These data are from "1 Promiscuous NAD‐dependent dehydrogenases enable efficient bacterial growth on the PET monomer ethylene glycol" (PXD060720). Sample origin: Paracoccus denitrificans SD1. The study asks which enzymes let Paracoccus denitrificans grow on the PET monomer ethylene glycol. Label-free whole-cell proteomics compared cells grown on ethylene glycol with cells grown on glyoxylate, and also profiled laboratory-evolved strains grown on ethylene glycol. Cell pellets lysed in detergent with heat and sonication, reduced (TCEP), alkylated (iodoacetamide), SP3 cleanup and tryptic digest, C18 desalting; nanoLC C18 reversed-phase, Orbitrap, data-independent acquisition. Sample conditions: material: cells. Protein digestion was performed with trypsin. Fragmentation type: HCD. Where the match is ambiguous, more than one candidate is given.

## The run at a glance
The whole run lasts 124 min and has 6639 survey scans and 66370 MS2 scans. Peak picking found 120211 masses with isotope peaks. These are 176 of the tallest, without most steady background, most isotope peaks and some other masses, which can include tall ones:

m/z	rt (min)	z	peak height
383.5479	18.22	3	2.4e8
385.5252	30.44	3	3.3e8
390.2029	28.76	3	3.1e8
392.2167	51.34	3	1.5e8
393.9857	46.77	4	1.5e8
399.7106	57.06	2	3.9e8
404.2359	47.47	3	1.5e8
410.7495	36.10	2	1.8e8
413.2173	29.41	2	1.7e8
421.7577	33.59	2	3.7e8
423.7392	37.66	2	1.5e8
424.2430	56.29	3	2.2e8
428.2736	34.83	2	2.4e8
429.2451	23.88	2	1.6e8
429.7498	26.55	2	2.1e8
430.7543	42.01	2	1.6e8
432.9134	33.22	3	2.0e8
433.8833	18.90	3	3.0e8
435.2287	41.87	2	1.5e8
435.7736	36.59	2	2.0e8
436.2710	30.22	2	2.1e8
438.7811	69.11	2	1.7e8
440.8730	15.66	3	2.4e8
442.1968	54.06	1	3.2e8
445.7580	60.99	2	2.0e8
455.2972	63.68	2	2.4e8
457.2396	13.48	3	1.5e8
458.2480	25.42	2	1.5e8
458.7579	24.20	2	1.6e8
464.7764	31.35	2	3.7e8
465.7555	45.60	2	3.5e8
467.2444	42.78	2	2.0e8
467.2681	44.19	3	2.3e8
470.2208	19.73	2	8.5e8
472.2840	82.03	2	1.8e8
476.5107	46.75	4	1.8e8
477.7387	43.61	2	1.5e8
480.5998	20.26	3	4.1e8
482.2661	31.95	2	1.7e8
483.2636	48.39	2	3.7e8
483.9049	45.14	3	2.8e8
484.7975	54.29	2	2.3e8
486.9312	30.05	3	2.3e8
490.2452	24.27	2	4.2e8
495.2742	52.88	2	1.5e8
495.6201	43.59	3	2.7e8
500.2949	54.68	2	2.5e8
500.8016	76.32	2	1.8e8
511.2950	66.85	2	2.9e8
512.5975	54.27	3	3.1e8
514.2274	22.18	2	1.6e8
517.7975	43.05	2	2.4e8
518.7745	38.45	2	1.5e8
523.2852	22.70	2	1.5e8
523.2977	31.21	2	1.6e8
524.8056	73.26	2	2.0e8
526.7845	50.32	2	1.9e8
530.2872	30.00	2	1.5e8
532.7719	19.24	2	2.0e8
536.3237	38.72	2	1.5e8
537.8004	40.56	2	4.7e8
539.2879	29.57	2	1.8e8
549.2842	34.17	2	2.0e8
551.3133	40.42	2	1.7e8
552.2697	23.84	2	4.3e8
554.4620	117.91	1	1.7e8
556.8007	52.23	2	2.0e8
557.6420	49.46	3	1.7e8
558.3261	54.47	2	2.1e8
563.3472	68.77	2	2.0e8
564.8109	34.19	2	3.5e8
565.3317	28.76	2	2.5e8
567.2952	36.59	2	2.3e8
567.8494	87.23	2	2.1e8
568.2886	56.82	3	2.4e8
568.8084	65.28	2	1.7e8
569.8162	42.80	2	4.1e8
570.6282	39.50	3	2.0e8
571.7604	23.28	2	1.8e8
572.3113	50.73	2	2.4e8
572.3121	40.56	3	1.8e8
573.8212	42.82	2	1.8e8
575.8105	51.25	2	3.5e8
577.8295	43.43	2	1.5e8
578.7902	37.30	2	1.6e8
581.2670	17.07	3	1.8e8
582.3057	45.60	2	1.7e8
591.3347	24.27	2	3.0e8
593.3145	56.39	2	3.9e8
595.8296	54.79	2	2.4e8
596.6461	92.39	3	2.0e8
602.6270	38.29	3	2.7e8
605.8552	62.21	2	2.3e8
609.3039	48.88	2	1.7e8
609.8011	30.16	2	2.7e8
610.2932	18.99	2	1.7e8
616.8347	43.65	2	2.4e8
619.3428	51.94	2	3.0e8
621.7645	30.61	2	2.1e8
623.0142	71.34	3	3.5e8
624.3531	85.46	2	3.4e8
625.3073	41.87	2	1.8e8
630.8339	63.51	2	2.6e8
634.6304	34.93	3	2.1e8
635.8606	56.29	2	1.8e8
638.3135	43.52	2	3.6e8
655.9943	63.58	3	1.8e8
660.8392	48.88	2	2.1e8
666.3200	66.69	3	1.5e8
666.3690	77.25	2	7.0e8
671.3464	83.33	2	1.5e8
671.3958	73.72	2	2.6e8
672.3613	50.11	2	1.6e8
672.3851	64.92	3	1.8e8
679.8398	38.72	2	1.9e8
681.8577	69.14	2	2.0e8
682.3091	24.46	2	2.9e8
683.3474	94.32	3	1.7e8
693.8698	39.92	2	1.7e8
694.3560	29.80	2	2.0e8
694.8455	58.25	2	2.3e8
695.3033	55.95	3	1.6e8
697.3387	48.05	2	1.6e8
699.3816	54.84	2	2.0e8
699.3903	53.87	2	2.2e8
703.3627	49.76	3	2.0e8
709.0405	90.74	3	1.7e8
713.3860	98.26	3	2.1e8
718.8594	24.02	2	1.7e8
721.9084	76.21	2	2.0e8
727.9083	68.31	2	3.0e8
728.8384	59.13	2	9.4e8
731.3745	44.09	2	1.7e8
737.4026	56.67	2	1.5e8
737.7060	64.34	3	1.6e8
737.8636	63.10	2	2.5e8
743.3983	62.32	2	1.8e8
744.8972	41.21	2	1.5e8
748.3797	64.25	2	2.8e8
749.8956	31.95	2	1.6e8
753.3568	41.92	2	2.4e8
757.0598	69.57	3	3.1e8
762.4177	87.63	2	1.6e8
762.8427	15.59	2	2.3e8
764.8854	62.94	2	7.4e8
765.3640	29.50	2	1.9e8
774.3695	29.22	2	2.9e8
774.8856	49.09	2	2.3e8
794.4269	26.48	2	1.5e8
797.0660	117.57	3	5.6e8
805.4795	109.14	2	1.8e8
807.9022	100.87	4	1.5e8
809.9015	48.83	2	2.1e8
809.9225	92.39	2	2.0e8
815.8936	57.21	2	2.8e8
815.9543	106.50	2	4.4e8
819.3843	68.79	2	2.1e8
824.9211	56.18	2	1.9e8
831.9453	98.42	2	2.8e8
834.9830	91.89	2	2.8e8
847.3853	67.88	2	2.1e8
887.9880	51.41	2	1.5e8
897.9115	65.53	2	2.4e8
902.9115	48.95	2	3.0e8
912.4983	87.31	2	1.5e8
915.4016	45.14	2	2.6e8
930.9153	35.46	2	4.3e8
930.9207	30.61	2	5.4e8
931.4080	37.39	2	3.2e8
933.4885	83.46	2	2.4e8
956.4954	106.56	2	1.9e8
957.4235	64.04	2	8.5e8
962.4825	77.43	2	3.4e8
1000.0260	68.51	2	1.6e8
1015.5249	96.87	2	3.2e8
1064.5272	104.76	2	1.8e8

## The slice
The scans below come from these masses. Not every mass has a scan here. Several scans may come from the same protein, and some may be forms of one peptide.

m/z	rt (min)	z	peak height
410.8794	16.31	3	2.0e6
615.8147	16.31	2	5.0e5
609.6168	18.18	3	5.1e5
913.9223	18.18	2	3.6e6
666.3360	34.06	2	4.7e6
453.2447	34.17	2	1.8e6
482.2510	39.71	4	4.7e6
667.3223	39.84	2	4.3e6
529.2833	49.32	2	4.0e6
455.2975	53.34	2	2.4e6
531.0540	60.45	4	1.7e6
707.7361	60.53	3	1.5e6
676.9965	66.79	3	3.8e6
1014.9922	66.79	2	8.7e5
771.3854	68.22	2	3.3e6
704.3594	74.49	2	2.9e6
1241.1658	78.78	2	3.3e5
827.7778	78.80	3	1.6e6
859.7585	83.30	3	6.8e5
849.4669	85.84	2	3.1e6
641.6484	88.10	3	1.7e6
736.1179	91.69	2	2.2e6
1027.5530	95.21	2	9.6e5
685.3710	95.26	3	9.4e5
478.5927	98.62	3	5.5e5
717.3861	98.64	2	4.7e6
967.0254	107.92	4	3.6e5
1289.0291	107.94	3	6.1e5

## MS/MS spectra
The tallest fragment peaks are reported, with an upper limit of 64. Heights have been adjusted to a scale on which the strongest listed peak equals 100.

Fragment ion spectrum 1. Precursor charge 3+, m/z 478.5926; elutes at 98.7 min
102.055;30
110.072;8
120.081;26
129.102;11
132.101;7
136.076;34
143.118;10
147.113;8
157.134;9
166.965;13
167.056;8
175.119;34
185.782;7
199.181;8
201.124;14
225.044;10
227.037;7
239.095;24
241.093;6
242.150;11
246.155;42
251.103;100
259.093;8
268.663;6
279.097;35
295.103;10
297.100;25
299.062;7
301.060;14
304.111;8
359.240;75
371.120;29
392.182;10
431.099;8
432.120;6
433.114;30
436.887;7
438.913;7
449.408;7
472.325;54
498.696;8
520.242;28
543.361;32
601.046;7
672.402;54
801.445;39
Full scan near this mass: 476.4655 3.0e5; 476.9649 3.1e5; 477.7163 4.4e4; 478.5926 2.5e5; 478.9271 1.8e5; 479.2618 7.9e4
Ions assigned:
mz,ion
102.055,imm E
136.076,imm Y
175.119,y1+
242.150,LAG internal
246.155,y2+
251.103,a2+
259.093,EE internal
279.097,b2+
359.240,y3+
392.182,b3+
472.325,y4+
520.242,b5+
543.361,y5+
672.402,y6+
801.445,y7+
Best match: DYLAGIEEALIAR
Estimated confidence: 99%
Source protein: DUF2927 domain-containing protein (Pden_2950, A1B690)

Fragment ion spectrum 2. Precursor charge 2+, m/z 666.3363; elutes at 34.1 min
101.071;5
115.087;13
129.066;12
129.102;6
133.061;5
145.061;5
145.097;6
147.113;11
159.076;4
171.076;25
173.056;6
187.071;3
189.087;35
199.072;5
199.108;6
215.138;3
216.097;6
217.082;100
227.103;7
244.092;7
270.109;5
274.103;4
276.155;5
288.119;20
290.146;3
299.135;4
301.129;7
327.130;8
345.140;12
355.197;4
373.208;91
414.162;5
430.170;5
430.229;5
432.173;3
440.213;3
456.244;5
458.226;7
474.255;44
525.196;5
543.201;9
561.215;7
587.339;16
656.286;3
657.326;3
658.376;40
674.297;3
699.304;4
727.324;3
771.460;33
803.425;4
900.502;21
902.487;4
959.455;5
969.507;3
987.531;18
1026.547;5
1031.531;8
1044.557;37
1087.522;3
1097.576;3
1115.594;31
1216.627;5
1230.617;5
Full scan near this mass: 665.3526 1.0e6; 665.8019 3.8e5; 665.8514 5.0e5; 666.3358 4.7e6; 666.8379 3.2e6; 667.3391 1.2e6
Ions assigned:
mz,ion
101.071,AG-CO internal
129.066,AG internal
129.102,y1-H2O+
145.061,GS internal
147.113,y1+
159.076,DA-CO internal
187.071,DA internal
189.087,a2+
199.072,b2-H2O+
199.108,TP internal
215.138,LT internal
216.097,AGS internal
217.082,b2+
227.103,PE internal
244.092,DAG internal
270.109,b3-H2O+
274.103,GSE internal
276.155,y2+
288.119,b3+
327.130,b4-H2O+
345.140,b4+
355.197,y3-H2O+
373.208,y3+
414.162,b5-H2O+
432.173,b5+
456.244,y4-H2O+
474.255,y4+
543.201,b6-H2O+
561.215,b6+
587.339,y5+
656.286,b7-H2O+
657.326,precursor-H2O++
658.376,y6+
674.297,b7+
727.324,b8-H2O+
771.460,y7+
900.502,y8+
987.531,y9+
1026.547,y10-H2O+
1044.557,y10+
1097.576,y11-H2O+
1115.594,y11+
1230.617,y12+
Best match: TDAGSEIALTPEK
Estimated confidence: 99%
Source protein: DUF2927 domain-containing protein (Pden_2950, A1B690)
Further peaks fit a co-eluting peptide: YHEVLVSVDDR [z=2] - y2+ 290.146, b2+ 301.129, b3+ 430.170, y7+ 803.425, y8+ 902.487, y9+ 1031.531

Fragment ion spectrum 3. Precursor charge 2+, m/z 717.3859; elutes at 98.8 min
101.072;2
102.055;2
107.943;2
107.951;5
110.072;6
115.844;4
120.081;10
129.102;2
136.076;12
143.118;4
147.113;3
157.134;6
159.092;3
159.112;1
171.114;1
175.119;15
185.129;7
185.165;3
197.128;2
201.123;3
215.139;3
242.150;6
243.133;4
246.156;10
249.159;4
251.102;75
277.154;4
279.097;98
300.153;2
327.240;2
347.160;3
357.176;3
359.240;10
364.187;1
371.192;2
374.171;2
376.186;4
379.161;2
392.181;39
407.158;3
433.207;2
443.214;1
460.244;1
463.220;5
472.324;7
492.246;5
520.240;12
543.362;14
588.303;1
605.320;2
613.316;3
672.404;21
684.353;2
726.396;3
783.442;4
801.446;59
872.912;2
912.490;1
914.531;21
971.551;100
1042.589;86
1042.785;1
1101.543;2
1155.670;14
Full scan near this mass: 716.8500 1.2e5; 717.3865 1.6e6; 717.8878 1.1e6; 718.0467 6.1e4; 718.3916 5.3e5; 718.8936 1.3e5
The same neutral mass as scan 1, in a different charge state and at about the same time. The peaks in common include scan 1's b5+, y1+, y2+, y3+, y4+, y5+, y6+ and y7+.
Ions assigned:
mz,ion
102.055,imm E
136.076,imm Y
143.118,GI-CO internal
157.134,LA-CO internal
171.114,GI internal
175.119,y1+
185.129,LA internal
215.139,IE-CO internal
242.150,LAG internal
243.133,IE internal
246.156,y2+
249.159,YL-CO internal
251.102,a2+
277.154,YL internal
279.097,b2+
300.153,GIE internal
359.240,y3+
364.187,a3+
371.192,AGIE internal
374.171,b3-H2O+
392.181,b3+
443.214,IEEA internal
463.220,b4+
472.324,y4+
492.246,a5+
520.240,b5+
543.362,y5+
672.404,y6+
783.442,y7-H2O+
801.446,y7+
914.531,y8+
971.551,y9+
1042.589,y10+
1155.670,y11+
Best match: DYLAGIEEALIAR
Estimated confidence: 99%
Source protein: DUF2927 domain-containing protein (Pden_2950, A1B690)

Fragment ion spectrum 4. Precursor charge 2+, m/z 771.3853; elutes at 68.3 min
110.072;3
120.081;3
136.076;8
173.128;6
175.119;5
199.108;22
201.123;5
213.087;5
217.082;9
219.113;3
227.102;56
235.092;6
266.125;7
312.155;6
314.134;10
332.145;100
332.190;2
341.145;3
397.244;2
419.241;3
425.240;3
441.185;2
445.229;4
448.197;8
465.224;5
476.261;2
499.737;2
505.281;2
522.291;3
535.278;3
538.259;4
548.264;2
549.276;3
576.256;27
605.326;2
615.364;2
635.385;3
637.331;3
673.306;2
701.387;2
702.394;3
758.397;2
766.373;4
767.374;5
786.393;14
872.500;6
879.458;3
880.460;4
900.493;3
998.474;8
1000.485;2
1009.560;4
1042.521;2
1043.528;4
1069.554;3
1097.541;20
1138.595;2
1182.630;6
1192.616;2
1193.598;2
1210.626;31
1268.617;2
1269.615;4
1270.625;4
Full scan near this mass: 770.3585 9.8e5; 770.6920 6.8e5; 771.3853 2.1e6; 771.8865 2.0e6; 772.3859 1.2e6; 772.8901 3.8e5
Ions assigned:
mz,ion
110.072,imm H
120.081,imm F
136.076,imm Y
199.108,PE-CO internal
213.087,PD internal
217.082,y2-H2O+
227.102,PE internal
235.092,y2+
266.125,HQ internal
312.155,PDV internal
314.134,y3-H2O+
332.145,y3+
425.240,LPDV internal
445.229,y4+
448.197,b3+
476.261,HQPL internal
499.737,b8++
522.291,PLPDV internal
548.264,a4+
549.276,b9++
576.256,b4+
673.306,b5+
758.397,a6+
786.393,b6+
998.474,b8+
1097.541,b9+
1182.630,a10+
1192.616,b10-H2O+
1193.598,b10-NH3+
1210.626,b10+
Best match: YFHQPLPDVIPES
Estimated confidence: 99%
Source protein: Amino acid ABC transporter substrate-binding protein, PAAT family (Pden_4667, A1BB34)
Further peaks fit a co-eluting peptide: TVSPEDAPDQPEYIEVSFER [z=3] - y1+ 175.119, b2+ 201.123, y4+ 538.259, y5+ 637.331, y6+ 766.373, y7+ 879.458, y8+ 1042.521, y10+ 1268.617

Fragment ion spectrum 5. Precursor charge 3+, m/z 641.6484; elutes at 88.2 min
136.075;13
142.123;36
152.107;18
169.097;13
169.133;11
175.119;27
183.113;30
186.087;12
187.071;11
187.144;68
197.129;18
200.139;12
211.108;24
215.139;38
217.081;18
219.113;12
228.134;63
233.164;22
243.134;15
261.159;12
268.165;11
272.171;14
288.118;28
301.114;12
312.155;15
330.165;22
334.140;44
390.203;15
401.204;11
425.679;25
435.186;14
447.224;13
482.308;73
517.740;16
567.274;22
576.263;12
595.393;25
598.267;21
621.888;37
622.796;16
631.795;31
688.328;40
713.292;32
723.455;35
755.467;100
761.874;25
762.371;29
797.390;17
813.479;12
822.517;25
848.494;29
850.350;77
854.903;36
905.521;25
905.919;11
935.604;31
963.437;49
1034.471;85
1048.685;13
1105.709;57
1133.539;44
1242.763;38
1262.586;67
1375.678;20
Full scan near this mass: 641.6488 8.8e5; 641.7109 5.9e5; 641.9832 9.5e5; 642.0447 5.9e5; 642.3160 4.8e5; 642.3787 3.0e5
Ions assigned:
mz,ion
136.075,imm Y
175.119,y1+
187.071,DA internal
187.144,a2+
197.129,b2-H2O+
215.139,b2+
217.081,TD internal
219.113,AF internal
233.164,FI-CO internal
243.134,IE internal
261.159,FI internal
288.118,TDA internal
312.155,b3-H2O+
330.165,b3+
334.140,DAF internal
390.203,FIE internal
401.204,b4+
425.679,y6++
435.186,TDAF internal
447.224,DAFI internal
517.740,y8++
567.274,y9++
598.267,y4+
622.796,y10-H2O++
631.795,y10++
713.292,y5+
761.874,y12++
762.371,y12++ M+1
797.390,y13++
850.350,y6+
854.903,y14++
963.437,y7+
1034.471,y8+
1133.539,y9+
1262.586,y10+
1375.678,y11+
Best match: LTDAFIEVALHDEYMR
Estimated confidence: 99%
Source protein: DUF2927 domain-containing protein (Pden_2950, A1B690)
Further peaks fit a co-eluting peptide: LNADPAVHGILVQLPLPR [z=3] - b2+ 228.134, y2+ 272.171, y4+ 482.308, y5+ 595.393, y6+ 723.455, y7+ 822.517, y8+ 935.604, y9+ 1048.685, y10+ 1105.709, y11+ 1242.763

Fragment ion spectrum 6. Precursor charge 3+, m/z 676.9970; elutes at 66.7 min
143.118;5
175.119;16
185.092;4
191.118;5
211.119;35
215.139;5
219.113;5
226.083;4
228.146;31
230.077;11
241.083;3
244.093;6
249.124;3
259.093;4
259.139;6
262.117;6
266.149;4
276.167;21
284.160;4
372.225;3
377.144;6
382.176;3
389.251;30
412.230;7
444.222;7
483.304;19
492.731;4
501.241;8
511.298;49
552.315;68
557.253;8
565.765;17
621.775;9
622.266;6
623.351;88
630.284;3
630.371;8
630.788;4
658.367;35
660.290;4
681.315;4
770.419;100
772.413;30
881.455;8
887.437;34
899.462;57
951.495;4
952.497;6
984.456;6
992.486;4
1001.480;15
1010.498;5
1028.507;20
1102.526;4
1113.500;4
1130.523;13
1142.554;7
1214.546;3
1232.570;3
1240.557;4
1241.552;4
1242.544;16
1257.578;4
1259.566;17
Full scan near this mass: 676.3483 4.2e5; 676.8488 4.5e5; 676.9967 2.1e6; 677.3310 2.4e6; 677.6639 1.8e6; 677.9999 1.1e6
Ions assigned:
mz,ion
175.119,y1+
185.092,PS internal
191.118,FA-CO internal
211.119,b2-NH3+
215.139,LT internal
219.113,FA internal
226.083,NE-H2O internal
228.146,b2+
230.077,ND internal
241.083,EE-H2O internal
244.093,NE internal
259.093,EE internal
259.139,y2-NH3+
262.117,FN internal
266.149,PSV-H2O internal
276.167,y2+
284.160,PSV internal
372.225,y3-NH3+
377.144,FND internal
382.176,FAY internal
389.251,y3+
412.230,b4+
444.222,b8++
483.304,a5+
492.731,b9-NH3++
501.241,b9++
511.298,b5+
552.315,y4+
557.253,b10-NH3++
565.765,b10++
621.775,b11-NH3++
623.351,y5+
630.284,b11++
630.371,a6+
630.788,b11++ M+1
658.367,b6+
770.419,y6+
772.413,b7+
881.455,y7-H2O+
887.437,b8+
899.462,y7+
984.456,b9-NH3+
1001.480,b9+
1010.498,y8-H2O+
1028.507,y8+
1102.526,a10+
1113.500,b10-NH3+
1130.523,b10+
1142.554,y9+
1240.557,y10-NH3+
1241.552,b11-H2O+
1242.544,b11-NH3+
1257.578,y10+
1259.566,b11+
Best match: ARPSVFNDNEEFAYLTR
Estimated confidence: 99%
Source protein: DUF2927 domain-containing protein (Pden_2950, A1B690)

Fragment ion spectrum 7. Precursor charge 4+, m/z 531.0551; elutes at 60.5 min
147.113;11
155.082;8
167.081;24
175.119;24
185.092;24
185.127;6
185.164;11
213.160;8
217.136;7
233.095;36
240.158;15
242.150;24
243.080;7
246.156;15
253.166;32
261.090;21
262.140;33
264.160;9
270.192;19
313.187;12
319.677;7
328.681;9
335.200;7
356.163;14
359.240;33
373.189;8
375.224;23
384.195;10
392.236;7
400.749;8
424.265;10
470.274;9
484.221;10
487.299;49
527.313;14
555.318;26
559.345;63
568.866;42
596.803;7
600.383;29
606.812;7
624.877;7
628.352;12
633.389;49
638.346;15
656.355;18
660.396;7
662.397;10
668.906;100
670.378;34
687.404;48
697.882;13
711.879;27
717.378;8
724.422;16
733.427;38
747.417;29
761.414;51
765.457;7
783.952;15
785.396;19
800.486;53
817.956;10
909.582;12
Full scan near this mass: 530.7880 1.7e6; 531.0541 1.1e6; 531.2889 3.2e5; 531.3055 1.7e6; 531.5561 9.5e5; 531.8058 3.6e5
Ions assigned:
mz,ion
155.082,PG internal
175.119,y1+
185.127,IA internal
185.164,IV-CO internal
213.160,IV internal
233.095,MT internal
242.150,LQ internal
246.156,y2+
253.166,b2-NH3+
270.192,b2+
313.187,QIA internal
319.677,b6-H2O++
328.681,b6++
359.240,y3+
384.195,b7-H2O++
424.265,b4+
470.274,y4-NH3+
487.299,y4+
568.866,y10++
600.383,y5+
606.812,b11++
624.877,y11-NH3++
633.389,y11++
638.346,b6-H2O+
656.355,b6+
660.396,y12-NH3++
668.906,y12++
711.879,b13++
724.422,y13-H2O++
733.427,y13++
761.414,b14++
783.952,y14++
785.396,b7+
817.956,b15++
909.582,y8+
Best match: LRPGMTEAEARPIVLQIAR
Estimated confidence: 99%
Source protein: DUF2927 domain-containing protein (Pden_2950, A1B690)
Further peaks fit a co-eluting peptide: EMLQALIDK [z=2] - y1+ 147.113, b2+ 261.090, y2+ 262.140, y3+ 375.224, y5+ 559.345, y6+ 687.404, y7+ 800.486

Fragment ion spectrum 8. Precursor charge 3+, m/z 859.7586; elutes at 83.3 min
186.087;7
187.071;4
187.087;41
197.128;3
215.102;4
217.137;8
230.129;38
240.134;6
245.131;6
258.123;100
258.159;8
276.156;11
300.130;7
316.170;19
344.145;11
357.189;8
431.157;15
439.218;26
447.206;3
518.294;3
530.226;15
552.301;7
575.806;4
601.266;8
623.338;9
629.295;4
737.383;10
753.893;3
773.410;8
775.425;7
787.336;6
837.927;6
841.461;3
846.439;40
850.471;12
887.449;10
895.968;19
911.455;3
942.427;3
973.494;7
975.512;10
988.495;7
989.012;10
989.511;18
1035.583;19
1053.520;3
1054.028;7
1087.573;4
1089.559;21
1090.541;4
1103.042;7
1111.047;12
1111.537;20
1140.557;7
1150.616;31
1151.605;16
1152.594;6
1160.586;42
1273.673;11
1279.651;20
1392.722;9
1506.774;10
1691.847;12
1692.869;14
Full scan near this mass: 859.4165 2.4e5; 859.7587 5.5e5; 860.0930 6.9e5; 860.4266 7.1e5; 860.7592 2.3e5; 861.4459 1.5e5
Ions assigned:
mz,ion
186.087,GQ internal
215.102,VD internal
230.129,a2+
258.123,b2+
276.156,y2+
300.130,GQN internal
344.145,VDE internal
357.189,b3+
431.157,DEW internal
439.218,y3+
518.294,y9++
530.226,WVDE internal
552.301,y4+
575.806,y10++
601.266,b5+
623.338,y5+
737.383,y6+
753.893,y13++
787.336,b6+
837.927,y15-NH3++
846.439,y15++
850.471,y7+
887.449,y16-NH3++
895.968,y16++
989.012,y17++
989.511,y17++ M+1
1035.583,y9+
1053.520,y18++
1054.028,y18++ M+1
1111.047,y19++
1150.616,y10+
1160.586,y20++
1279.651,y11+
1392.722,y12+
1506.774,y13+
1691.847,y15+
Best match: AWVDEWVGQNLEN(+0.98)GKLNAIYEK
Estimated confidence: 99%
Source protein: Amino acid ABC transporter substrate-binding protein, PAAT family (Pden_4667, A1BB34)

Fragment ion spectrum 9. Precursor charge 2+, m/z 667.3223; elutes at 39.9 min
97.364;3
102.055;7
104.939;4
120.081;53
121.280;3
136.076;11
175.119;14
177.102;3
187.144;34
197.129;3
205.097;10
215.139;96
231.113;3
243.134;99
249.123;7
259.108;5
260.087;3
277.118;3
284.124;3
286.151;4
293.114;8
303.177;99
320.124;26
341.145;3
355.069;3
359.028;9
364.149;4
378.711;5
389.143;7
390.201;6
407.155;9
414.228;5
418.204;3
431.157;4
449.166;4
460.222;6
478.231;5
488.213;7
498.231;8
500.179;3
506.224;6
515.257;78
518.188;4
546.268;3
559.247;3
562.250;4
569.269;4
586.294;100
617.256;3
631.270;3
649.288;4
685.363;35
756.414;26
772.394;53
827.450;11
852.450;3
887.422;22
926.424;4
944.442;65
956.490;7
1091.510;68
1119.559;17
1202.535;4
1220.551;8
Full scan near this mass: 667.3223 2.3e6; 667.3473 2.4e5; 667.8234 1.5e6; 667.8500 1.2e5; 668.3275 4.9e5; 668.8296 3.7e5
Ions assigned:
mz,ion
102.055,imm E
120.081,imm F
175.119,y1+
177.102,FG-CO internal
205.097,FG internal
215.139,a2+
243.134,b2+
249.123,EF-CO internal
259.108,EF-H2O internal
260.087,GDS internal
277.118,EF internal
284.124,APD internal
286.151,y2-NH3+
303.177,y2+
320.124,FGD internal
341.145,PDQ internal
390.201,b3+
407.155,FGDS internal
418.204,y3+
449.166,EFGD internal
498.231,y4-NH3+
515.257,y4+
562.250,b5+
569.269,y5-NH3+
586.294,y5+
631.270,b6-H2O+
649.288,b6+
685.363,y6+
772.394,y7+
887.422,y8+
926.424,y9-H2O+
944.442,y9+
1091.510,y10+
1202.535,y11-H2O+
1220.551,y11+
Best match: LEFGDSVAPDQR
Estimated confidence: 99%
Source protein: DUF2927 domain-containing protein (Pden_2950, A1B690)
Further peaks fit a co-eluting peptide: TIYEAPLAYHR [z=2] - y6+ 756.414, y7+ 827.450, y8+ 956.490, y9+ 1119.559

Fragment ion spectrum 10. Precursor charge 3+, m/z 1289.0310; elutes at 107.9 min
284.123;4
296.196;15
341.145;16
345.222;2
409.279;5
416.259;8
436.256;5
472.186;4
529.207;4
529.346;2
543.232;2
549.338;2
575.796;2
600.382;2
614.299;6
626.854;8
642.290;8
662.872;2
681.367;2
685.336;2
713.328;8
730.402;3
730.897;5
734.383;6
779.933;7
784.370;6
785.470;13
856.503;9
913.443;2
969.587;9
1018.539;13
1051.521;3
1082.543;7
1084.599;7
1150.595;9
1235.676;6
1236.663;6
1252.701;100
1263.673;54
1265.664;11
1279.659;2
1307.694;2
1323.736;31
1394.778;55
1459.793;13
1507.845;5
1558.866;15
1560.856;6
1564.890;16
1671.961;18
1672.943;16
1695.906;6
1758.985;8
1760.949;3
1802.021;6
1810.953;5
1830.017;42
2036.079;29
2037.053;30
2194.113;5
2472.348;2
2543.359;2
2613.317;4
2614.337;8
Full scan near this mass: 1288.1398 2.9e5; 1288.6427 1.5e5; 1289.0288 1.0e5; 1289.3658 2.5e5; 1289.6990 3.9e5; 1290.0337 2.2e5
Ions assigned:
mz,ion
284.123,PAD internal
296.196,PVV internal
341.145,PQD internal
345.222,y3+
409.279,VIPV internal
416.259,y4+
472.186,PQDM internal
529.207,PQDMG internal
529.346,y5+
575.796,b10++
600.382,y6+
626.854,y13++
642.290,PQDMGI internal
730.402,b13++
734.383,b6+
779.933,b14++
785.470,y8+
856.503,y9+
969.587,y10+
1018.539,y21++
1051.521,b9+
1084.599,y11+
1150.595,b10+
1235.676,y13-NH3+
1252.701,y13+
1263.673,b11+
1323.736,y14+
1394.778,y15+
1459.793,b13+
1507.845,y16+
1558.866,b14+
1564.890,y17+
1671.961,b15+
1695.906,y18+
1758.985,b16+
1760.949,b35++
1802.021,a17+
1810.953,y19+
1830.017,b17+
2036.079,y21+
2194.113,y23+
Best match: VIDYSRPYGVIPVVISAPQDMGIAAPADLAGQALAVAR
Estimated confidence: 99%
Source protein: Amino acid ABC transporter substrate-binding protein, PAAT family (Pden_4667, A1BB34)

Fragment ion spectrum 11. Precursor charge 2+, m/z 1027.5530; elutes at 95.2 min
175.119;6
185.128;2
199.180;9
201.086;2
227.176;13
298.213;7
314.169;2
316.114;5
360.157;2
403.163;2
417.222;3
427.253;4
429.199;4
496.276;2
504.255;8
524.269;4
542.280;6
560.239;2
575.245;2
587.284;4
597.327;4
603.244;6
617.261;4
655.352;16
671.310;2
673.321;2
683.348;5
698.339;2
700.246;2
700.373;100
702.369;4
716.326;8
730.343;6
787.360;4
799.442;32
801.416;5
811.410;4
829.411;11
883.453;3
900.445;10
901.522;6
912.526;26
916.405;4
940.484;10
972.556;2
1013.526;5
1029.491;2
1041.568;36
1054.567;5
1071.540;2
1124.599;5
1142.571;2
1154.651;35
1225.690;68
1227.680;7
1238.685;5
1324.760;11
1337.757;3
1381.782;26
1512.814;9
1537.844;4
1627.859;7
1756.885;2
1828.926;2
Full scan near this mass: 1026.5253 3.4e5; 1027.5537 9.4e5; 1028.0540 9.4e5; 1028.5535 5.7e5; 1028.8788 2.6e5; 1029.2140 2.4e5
Ions assigned:
mz,ion
175.119,y1+
185.128,LA internal
199.180,a2+
201.086,AE internal
227.176,b2+
298.213,b3+
314.169,LAE internal
316.114,AED internal
403.163,DMGV internal
417.222,y4+
427.253,b4+
429.199,LAED internal
504.255,y5+
524.269,b5-H2O+
542.280,b5+
673.321,b6+
683.348,y7-NH3+
700.373,y7+
730.343,b7+
799.442,y8+
801.416,a8+
811.410,b8-H2O+
829.411,b8+
900.445,b9+
912.526,y9+
1013.526,b10+
1041.568,y10+
1142.571,b11+
1154.651,y11+
1225.690,y12+
1324.760,y13+
1381.782,y14+
1512.814,y15+
1627.859,y16+
1756.885,y17+
Best match: LLAEDMGVALEIVPVSGANR
Estimated confidence: 99%
Source protein: Amino acid ABC transporter substrate-binding protein, PAAT family (Pden_4667, A1BB34)

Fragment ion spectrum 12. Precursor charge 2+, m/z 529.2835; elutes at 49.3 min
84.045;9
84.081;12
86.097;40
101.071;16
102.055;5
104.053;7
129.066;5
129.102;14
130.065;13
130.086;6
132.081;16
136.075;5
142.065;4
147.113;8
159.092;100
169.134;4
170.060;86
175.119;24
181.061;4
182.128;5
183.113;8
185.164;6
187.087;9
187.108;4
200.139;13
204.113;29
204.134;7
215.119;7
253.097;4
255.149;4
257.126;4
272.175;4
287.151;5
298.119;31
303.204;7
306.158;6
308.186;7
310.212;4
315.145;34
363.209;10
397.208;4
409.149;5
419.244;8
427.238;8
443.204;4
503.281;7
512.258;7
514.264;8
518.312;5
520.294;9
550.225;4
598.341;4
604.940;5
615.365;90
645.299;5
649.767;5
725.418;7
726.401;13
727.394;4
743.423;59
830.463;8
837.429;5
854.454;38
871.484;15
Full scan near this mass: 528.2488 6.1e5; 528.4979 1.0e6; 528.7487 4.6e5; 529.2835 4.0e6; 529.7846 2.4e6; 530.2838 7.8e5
Ions assigned:
mz,ion
84.045,imm Q-NH3
86.097,imm L/I
101.071,imm Q
104.053,imm M
159.092,imm W
175.119,y1+
257.126,QQ internal
287.151,a2+
298.119,b2-NH3+
306.158,y2+
308.186,y5++
310.212,PVL internal
315.145,b2+
419.244,y3+
443.204,b3+
518.312,y4+
598.341,y5-NH3+
615.365,y5+
726.401,y6-NH3+
743.423,y6+
854.454,y7-NH3+
871.484,y7+
Best match: WQQPVLMR
Estimated confidence: 99%
Source protein: DUF2927 domain-containing protein (Pden_2950, A1B690)

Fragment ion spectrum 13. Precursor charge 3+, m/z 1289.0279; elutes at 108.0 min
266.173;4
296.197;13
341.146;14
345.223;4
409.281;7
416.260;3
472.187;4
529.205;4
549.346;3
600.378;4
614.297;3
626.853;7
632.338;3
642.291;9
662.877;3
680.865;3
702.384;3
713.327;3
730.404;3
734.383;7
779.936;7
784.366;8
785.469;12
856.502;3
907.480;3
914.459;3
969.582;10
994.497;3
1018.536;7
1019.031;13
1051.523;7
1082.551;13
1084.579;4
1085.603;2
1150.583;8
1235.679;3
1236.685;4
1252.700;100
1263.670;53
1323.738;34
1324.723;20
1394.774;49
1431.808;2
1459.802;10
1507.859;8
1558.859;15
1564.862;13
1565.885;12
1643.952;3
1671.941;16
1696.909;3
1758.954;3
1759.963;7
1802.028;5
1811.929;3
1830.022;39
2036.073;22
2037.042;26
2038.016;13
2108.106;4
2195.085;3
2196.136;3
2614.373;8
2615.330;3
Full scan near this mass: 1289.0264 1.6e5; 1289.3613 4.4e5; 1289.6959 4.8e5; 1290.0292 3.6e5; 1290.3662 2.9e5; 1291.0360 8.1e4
Same precursor as scan 10 and at about the same time. Recurring here: scan 10's y13+, y13++, y14+, y15+, y16+, y17+, y21+ and y21++.
Ions assigned:
mz,ion
296.197,PVV internal
341.146,PQD internal
345.223,y3+
409.281,VIPV internal
416.260,y4+
472.187,PQDM internal
529.205,PQDMG internal
600.378,y6+
626.853,y13++
632.338,b11++
642.291,PQDMGI internal
680.865,b12++
730.404,b13++
734.383,b6+
779.936,b14++
785.469,y8+
856.502,y9+
969.582,y10+
994.497,b8+
1018.536,y21++
1019.031,y21++ M+1
1051.523,b9+
1150.583,b10+
1235.679,y13-NH3+
1236.685,y13-NH3+ M+1
1252.700,y13+
1263.670,b11+
1323.738,y14+
1394.774,y15+
1459.802,b13+
1507.859,y16+
1558.859,b14+
1564.862,y17+
1643.952,a15+
1671.941,b15+
1758.954,b16+
1802.028,a17+
1830.022,b17+
2036.073,y21+
Best match: VIDYSRPYGVIPVVISAPQDMGIAAPADLAGQALAVAR
Estimated confidence: 99%
Source protein: Amino acid ABC transporter substrate-binding protein, PAAT family (Pden_4667, A1BB34)

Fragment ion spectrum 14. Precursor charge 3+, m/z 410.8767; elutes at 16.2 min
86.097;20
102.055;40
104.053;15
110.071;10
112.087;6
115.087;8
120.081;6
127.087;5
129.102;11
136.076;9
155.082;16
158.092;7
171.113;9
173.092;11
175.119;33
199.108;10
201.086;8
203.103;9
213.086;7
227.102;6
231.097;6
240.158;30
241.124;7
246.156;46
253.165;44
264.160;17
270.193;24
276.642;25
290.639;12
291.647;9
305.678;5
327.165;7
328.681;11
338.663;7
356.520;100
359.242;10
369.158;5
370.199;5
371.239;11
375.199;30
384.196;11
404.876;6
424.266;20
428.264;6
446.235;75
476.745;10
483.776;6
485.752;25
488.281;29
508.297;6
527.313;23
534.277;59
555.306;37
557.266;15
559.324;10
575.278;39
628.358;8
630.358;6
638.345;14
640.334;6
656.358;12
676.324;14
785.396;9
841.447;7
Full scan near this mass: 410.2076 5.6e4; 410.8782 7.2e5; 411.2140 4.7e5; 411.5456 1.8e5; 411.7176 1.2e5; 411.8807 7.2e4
Compared with scan 7, this peptide measures about 890.58 Da lighter. Shared peaks include that scan's b2+, b4+, b6+, b6++, b7+, y1+ and y2+. Moved by the same mass, divided by the ion's charge: that scan's y14++ to 338.663 (y6++ here).
Ions assigned:
mz,ion
86.097,imm L/I
102.055,imm E
104.053,imm M
112.087,imm R-NH3
127.087,b2-NH3++
155.082,PG internal
158.092,y1-NH3+
173.092,EA-CO internal
175.119,y1+
201.086,EA internal
203.103,TE-CO internal
213.086,TE-H2O internal
231.097,TE internal
246.156,y2+
253.165,b2-NH3+
270.193,b2+
328.681,b6++
338.663,y6++
375.199,y3+
384.196,b7-H2O++
404.876,precursor-H2O+++
424.266,b4+
446.235,y4+
527.313,a5+
555.306,b5+
557.266,y5-H2O+
575.278,y5+
628.358,a6+
638.345,b6-H2O+
656.358,b6+
676.324,y6+
785.396,b7+
Best match: LRPGMTEAEAR
Estimated confidence: 90%
Source protein: DUF2927 domain-containing protein (Pden_2950, A1B690)

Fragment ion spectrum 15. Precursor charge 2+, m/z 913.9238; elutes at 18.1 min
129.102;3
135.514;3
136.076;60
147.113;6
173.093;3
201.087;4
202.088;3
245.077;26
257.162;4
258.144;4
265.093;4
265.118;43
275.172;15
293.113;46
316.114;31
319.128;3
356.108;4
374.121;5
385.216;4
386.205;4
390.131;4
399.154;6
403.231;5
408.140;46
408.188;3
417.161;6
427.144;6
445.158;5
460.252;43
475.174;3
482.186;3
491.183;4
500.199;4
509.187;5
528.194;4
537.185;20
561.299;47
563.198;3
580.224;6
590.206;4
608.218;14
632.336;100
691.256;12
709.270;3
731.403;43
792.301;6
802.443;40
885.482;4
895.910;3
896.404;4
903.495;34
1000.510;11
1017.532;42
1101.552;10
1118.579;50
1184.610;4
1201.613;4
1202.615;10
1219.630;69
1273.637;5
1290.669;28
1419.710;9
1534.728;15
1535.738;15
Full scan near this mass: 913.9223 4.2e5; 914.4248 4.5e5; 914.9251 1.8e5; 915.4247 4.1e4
Ions assigned:
mz,ion
129.102,y1-H2O+
136.076,imm Y
147.113,y1+
173.093,AT internal
201.087,EA internal
245.077,ED internal
257.162,y2-H2O+
258.144,y2-NH3+
265.118,a2+
275.172,y2+
293.113,b2+
316.114,DEA internal
356.108,EDE-H2O internal
374.121,EDE internal
386.205,y3-NH3+
390.131,b3-H2O+
403.231,y3+
408.140,b3+
417.161,DEAT internal
445.158,EDEA internal
460.252,y4+
509.187,a4+
537.185,b4+
561.299,y5+
580.224,a5+
590.206,b5-H2O+
608.218,b5+
632.336,y6+
691.256,b6-H2O+
709.270,b6+
731.403,y7+
792.301,b7-H2O+
802.443,y8+
885.482,y9-H2O+
903.495,y9+
1000.510,y10-NH3+
1017.532,y10+
1101.552,y11-NH3+
1118.579,y11+
1201.613,y12-H2O+
1202.615,y12-NH3+
1219.630,y12+
1273.637,y13-NH3+
1290.669,y13+
1419.710,y14+
1534.728,y15+
1535.738,y15+ M+1
Best match: YEDEATTNTAVATGQQK
Estimated confidence: 99%
Source protein: Amino acid ABC transporter substrate-binding protein, PAAT family (Pden_4667, A1BB34)

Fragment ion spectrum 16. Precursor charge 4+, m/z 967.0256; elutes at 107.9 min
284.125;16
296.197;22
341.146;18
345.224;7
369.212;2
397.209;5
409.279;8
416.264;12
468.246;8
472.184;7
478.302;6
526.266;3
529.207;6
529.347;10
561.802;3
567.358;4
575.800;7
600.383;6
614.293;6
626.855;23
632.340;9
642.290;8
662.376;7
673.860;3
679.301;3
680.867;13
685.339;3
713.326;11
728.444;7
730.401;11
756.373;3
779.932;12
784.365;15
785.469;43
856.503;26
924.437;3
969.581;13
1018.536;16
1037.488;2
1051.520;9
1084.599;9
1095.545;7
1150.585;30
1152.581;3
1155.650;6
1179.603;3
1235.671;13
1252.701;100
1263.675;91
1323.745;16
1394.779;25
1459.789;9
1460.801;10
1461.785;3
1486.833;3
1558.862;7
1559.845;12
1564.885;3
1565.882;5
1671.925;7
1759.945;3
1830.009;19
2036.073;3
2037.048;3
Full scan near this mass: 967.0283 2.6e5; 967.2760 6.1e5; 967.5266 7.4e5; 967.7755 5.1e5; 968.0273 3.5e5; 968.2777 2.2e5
The same neutral mass as scan 10, at another charge and at about the same time. Shared peaks include that scan's y11+, y13+, y13++, y14+, y15+, y17+, y21+ and y21++.
Ions assigned:
mz,ion
284.125,PAD internal
296.197,PVV internal
341.146,PQD internal
345.224,y3+
369.212,ISAP internal
397.209,PADL internal
409.279,VIPV internal
416.264,y4+
468.246,PADLA internal
472.184,PQDM internal
526.266,b9++
529.207,PQDMG internal
529.347,y5+
575.800,b10++
600.383,y6+
626.855,y13++
632.340,b11++
642.290,PQDMGI internal
662.376,y14++
680.867,b12++
728.444,y7+
730.401,b13++
779.932,b14++
785.469,y8+
856.503,y9+
969.581,y10+
1018.536,y21++
1051.520,b9+
1084.599,y11+
1150.585,b10+
1155.650,y12+
1179.603,b22++
1235.671,y13-NH3+
1252.701,y13+
1263.675,b11+
1323.745,y14+
1394.779,y15+
1459.789,b13+
1460.801,b13+ M+1
1558.862,b14+
1564.885,y17+
1565.882,y17+ M+1
1830.009,b17+
2036.073,y21+
Best match: VIDYSRPYGVIPVVISAPQDMGIAAPADLAGQALAVAR
Estimated confidence: 99%
Source protein: Amino acid ABC transporter substrate-binding protein, PAAT family (Pden_4667, A1BB34)

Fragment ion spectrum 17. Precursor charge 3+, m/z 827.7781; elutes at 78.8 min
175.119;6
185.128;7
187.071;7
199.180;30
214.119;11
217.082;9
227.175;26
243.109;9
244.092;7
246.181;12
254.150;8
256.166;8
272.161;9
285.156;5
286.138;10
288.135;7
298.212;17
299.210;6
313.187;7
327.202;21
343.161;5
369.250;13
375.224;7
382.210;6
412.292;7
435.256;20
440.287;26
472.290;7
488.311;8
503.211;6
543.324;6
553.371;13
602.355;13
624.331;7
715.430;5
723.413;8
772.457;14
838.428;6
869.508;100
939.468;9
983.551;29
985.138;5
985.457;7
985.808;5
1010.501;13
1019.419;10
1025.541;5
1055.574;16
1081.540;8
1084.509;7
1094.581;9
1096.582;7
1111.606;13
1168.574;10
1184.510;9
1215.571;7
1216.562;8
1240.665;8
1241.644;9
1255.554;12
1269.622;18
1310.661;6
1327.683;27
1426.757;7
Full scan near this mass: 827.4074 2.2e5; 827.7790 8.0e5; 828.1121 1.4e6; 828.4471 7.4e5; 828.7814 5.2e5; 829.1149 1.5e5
Ions assigned:
mz,ion
185.128,LA internal
199.180,a2+
214.119,AAA internal
217.082,SE internal
227.175,b2+
243.109,QN internal
244.092,NE internal
246.181,y2+
254.150,ALS-H2O internal
256.166,LAA internal
272.161,ALS internal
285.156,GLN internal
298.212,b3+
327.202,LAAA internal
343.161,NEV internal
369.250,b4+
375.224,y3+
382.210,NPGL internal
412.292,a5+
435.256,y8++
440.287,b5+
488.311,y4+
553.371,b6+
602.355,y5+
624.331,PGLNLE internal
715.430,y6+
772.457,y7+
869.508,y8+
983.551,y9+
1055.574,b11+
1094.581,y10-NH3+
1111.606,y10+
1310.661,y12-NH3+
1327.683,y12+
1426.757,y13+
Best match: ILAAALSTANEVSEQNPGLNLEVK
Estimated confidence: 99%
Source protein: Amino acid ABC transporter substrate-binding protein, PAAT family (Pden_4667, A1BB34)

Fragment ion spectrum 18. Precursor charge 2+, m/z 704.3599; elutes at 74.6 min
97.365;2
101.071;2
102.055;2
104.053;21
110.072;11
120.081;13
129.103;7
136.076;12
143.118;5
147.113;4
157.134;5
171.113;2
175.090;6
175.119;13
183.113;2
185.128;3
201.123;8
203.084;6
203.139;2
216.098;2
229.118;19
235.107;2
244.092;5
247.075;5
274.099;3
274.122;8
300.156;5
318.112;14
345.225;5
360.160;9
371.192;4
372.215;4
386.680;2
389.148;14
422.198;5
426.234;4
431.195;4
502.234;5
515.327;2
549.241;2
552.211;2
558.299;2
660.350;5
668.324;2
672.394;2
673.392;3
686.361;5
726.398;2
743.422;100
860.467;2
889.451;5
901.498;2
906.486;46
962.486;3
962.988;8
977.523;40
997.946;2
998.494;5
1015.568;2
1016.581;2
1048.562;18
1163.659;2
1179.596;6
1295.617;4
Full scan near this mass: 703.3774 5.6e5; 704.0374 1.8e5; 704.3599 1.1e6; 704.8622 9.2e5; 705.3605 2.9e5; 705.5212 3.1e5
Ions assigned:
mz,ion
104.053,imm M
136.076,imm Y
143.118,AV-CO internal
171.113,AV internal
175.090,MA-CO internal
175.119,y1+
201.123,a2+
203.084,MA internal
229.118,b2+
235.107,AY internal
247.075,DM internal
274.122,MAA internal
318.112,DMA internal
345.225,y3+
360.160,b3+
372.215,y7++
389.148,DMAA internal
431.195,b4+
502.234,b5+
515.327,y5+
726.398,y7-NH3+
743.422,y7+
889.451,y8-NH3+
906.486,y8+
977.523,y9+
1048.562,y10+
1179.596,y11+
Best match: LDMAAYPMAVGLR
Estimated confidence: 99%
Source protein: Amino acid ABC transporter substrate-binding protein, PAAT family (Pden_4667, A1BB34)

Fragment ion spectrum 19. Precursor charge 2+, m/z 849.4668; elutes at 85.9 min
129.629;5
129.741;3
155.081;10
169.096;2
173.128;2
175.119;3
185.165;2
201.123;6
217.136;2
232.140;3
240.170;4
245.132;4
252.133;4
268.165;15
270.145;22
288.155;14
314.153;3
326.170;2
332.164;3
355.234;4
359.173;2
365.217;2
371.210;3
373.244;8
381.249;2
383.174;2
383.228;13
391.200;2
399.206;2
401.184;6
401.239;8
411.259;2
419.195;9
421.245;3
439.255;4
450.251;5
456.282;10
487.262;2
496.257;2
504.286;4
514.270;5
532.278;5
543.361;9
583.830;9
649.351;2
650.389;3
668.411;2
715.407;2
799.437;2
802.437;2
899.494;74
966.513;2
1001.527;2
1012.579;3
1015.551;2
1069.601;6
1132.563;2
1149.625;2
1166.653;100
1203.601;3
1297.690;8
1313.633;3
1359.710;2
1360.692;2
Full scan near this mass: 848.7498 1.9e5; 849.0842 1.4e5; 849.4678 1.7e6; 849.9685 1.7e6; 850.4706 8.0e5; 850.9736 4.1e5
Ions assigned:
mz,ion
155.081,PG internal
173.128,a2+
175.119,y1+
201.123,b2+
217.136,LM-CO internal
245.132,LM internal
270.145,b3-H2O+
288.155,b3+
314.153,SLM-H2O internal
332.164,SLM internal
365.217,PGIP internal
373.244,a4+
383.228,b4-H2O+
399.206,LMPG internal
401.239,b4+
419.195,SSLM internal
450.251,y9++
504.286,a5+
514.270,b5-H2O+
532.278,b5+
543.361,y5+
583.830,y12++
649.351,y13++
715.407,y7+
799.437,b8+
802.437,y8+
899.494,y9+
1012.579,y10+
1069.601,y11+
1149.625,y12-NH3+
1166.653,y12+
1297.690,y13+
Best match: LSSLMPGIPSGDIAALR
Estimated confidence: 99%
Source protein: DUF2927 domain-containing protein (Pden_2950, A1B690)
Further peaks fit a co-eluting peptide: APVAGVAMGLILEEDGR [z=2] - b2+ 169.096, y2+ 232.140, b3+ 268.165, y9+ 1001.527, y10+ 1132.563, y11+ 1203.601

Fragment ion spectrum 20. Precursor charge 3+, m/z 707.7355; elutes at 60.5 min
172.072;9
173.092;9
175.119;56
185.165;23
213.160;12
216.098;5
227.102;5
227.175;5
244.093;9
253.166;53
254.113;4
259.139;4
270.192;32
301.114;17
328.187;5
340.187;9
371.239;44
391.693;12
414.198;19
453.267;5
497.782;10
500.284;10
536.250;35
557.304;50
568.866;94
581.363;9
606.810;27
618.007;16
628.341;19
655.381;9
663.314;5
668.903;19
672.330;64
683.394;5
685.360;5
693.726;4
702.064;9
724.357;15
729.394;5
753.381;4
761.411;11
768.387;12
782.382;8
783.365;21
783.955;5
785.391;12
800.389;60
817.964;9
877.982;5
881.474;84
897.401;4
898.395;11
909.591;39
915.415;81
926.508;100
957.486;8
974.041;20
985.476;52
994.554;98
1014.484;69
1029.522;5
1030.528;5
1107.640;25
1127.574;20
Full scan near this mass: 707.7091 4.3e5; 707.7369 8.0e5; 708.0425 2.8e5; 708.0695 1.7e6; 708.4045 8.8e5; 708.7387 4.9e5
The same neutral mass as scan 7, at another charge and at about the same time. Shared peaks include scan 7's b11++, b14++, b15++, y1+, y8+, y10++, y12++ and y14++.
Ions assigned:
mz,ion
175.119,y1+
253.166,b2-NH3+
270.192,b2+
568.866,y10++
606.810,b11++
618.007,y17+++
668.903,y12++
702.064,precursor-NH3+++
761.411,b14++
783.955,y14++
785.391,b7+
817.964,b15++
877.982,y16++
909.591,y8+
926.508,y17++
957.486,a9+
974.041,b18++
985.476,b9+
Best match: LRPGMTEAEARPIVLQIAR
Estimated confidence: 99%
Source protein: DUF2927 domain-containing protein (Pden_2950, A1B690)
Further peaks fit a co-eluting peptide: GNELKPEIIIVDQDGEPVR [z=3] - b2+ 172.072, b3+ 301.114, y3+ 371.239, b4+ 414.198, y4+ 500.284, y5+ 557.304, y6+ 672.330, b7+ 768.387, y7+ 800.389, b8+ 881.474, y8+ 915.415, b9+ 994.554, y9+ 1014.484, b10+ 1107.640, y10+ 1127.574

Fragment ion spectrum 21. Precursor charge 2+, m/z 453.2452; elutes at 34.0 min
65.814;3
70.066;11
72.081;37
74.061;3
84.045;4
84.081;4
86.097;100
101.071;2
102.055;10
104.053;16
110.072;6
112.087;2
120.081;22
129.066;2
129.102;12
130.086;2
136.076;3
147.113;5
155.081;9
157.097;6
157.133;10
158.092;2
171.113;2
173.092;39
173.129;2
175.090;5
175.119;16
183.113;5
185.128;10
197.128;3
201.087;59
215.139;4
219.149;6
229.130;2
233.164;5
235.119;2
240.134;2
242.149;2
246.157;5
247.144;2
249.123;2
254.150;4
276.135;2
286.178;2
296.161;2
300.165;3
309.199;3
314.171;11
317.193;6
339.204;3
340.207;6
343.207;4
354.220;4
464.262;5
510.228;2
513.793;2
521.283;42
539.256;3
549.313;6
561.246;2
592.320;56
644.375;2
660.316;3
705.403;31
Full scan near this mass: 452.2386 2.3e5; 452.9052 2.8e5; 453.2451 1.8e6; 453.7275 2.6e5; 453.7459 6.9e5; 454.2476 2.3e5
Ions assigned:
mz,ion
84.045,imm E-H2O
86.097,imm L/I
101.071,AG-CO internal
102.055,imm E
112.087,imm R-NH3
120.081,imm F
129.066,AG internal
157.133,IA-CO internal
158.092,y1-NH3+
173.092,a2+
175.119,y1+
185.128,IA internal
201.087,b2+
229.130,y2-NH3+
242.149,IAG internal
246.157,y2+
276.135,AGF internal
286.178,a3+
296.161,b3-H2O+
300.165,y3-NH3+
314.171,b3+
317.193,y3+
464.262,y4+
521.283,y5+
592.320,y6+
705.403,y7+
Best match: AEIAGFAAR
Estimated confidence: 99%
Source protein: DUF2927 domain-containing protein (Pden_2950, A1B690)

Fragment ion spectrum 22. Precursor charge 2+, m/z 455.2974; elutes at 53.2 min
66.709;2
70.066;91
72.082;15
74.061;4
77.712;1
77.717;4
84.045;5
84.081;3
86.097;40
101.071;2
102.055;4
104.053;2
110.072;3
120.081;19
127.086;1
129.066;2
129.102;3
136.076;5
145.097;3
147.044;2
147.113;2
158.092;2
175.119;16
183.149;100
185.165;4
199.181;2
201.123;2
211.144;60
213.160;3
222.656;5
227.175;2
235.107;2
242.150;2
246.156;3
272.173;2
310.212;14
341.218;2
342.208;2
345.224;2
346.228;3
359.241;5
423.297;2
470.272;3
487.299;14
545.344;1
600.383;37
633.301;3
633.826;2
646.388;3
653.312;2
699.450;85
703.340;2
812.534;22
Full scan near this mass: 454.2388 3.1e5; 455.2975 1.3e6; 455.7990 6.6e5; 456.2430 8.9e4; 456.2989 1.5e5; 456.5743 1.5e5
Relative to scan 7, this peptide measures about 1211.61 Da lighter. Recurring here: scan 7's y1+, y2+, y3+, y4+ and y5+.
Ions assigned:
mz,ion
70.066,imm P
72.082,imm V
84.045,imm Q-NH3
86.097,imm L/I
101.071,imm Q
158.092,y1-NH3+
175.119,y1+
183.149,a2+
185.165,IV-CO internal
211.144,b2+
213.160,IV internal
242.150,LQ internal
246.156,y2+
310.212,b3+
341.218,VLQ internal
359.241,y3+
423.297,b4+
470.272,y4-NH3+
487.299,y4+
600.383,y5+
699.450,y6+
812.534,y7+
Best match: PIVLQIAR
Estimated confidence: 99%
Source protein: DUF2927 domain-containing protein (Pden_2950, A1B690)

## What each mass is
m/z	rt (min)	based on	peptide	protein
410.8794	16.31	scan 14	LRPGMTEAEAR	DUF2927 domain-containing protein (A1B690)
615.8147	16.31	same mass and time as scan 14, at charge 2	LRPGMTEAEAR	DUF2927 domain-containing protein (A1B690)
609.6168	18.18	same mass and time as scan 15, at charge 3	YEDEATTNTAVATGQQK	Amino acid ABC transporter substrate-binding protein, PAAT family (A1BB34)
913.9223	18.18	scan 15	YEDEATTNTAVATGQQK	Amino acid ABC transporter substrate-binding protein, PAAT family (A1BB34)
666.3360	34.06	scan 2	TDAGSEIALTPEK	DUF2927 domain-containing protein (A1B690)
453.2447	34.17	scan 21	AEIAGFAAR	DUF2927 domain-containing protein (A1B690)
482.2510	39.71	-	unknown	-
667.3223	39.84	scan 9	LEFGDSVAPDQR	DUF2927 domain-containing protein (A1B690)
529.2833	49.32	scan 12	WQQPVLMR	DUF2927 domain-containing protein (A1B690)
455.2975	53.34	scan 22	PIVLQIAR	DUF2927 domain-containing protein (A1B690)
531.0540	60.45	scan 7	LRPGMTEAEARPIVLQIAR	DUF2927 domain-containing protein (A1B690)
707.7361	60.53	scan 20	LRPGMTEAEARPIVLQIAR	DUF2927 domain-containing protein (A1B690)
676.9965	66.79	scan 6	ARPSVFNDNEEFAYLTR	DUF2927 domain-containing protein (A1B690)
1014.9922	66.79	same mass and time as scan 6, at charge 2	ARPSVFNDNEEFAYLTR	DUF2927 domain-containing protein (A1B690)
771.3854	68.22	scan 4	YFHQPLPDVIPES	Amino acid ABC transporter substrate-binding protein, PAAT family (A1BB34)
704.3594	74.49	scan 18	LDMAAYPMAVGLR	Amino acid ABC transporter substrate-binding protein, PAAT family (A1BB34)
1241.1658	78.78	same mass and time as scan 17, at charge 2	ILAAALSTANEVSEQNPGLNLEVK	Amino acid ABC transporter substrate-binding protein, PAAT family (A1BB34)
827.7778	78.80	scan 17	ILAAALSTANEVSEQNPGLNLEVK	Amino acid ABC transporter substrate-binding protein, PAAT family (A1BB34)
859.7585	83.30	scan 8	AWVDEWVGQNLEN(+0.98)GKLNAIYEK	Amino acid ABC transporter substrate-binding protein, PAAT family (A1BB34)
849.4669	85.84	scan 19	LSSLMPGIPSGDIAALR	DUF2927 domain-containing protein (A1B690)
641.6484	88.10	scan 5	LTDAFIEVALHDEYMR	DUF2927 domain-containing protein (A1B690)
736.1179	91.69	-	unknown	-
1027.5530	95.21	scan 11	LLAEDMGVALEIVPVSGANR	Amino acid ABC transporter substrate-binding protein, PAAT family (A1BB34)
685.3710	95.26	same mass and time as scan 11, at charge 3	LLAEDMGVALEIVPVSGANR	Amino acid ABC transporter substrate-binding protein, PAAT family (A1BB34)
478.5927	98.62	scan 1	DYLAGIEEALIAR	DUF2927 domain-containing protein (A1B690)
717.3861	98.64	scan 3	DYLAGIEEALIAR	DUF2927 domain-containing protein (A1B690)
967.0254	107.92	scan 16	VIDYSRPYGVIPVVISAPQDMGIAAPADLAGQALAVAR	Amino acid ABC transporter substrate-binding protein, PAAT family (A1BB34)
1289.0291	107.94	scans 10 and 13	VIDYSRPYGVIPVVISAPQDMGIAAPADLAGQALAVAR	Amino acid ABC transporter substrate-binding protein, PAAT family (A1BB34)

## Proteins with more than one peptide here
- Scans 1, 2, 3, 5, 6, 7, 9, 12, 14, 19, 20, 21 and 22: 11 peptides of DUF2927 domain-containing protein (Pden_2950, A1B690). These scans cover residues 85-97, 102-130, 147-166, 171-179, 214-230, 288-304 and 318-336 of its 343 residues.
- Scans 4, 8, 10, 11, 13, 15, 16, 17 and 18: 7 peptides of Amino acid ABC transporter substrate-binding protein, PAAT family (Pden_4667, A1BB34). These scans cover residues 69-88, 113-150, 174-227 and 235-269 of its 269 residues.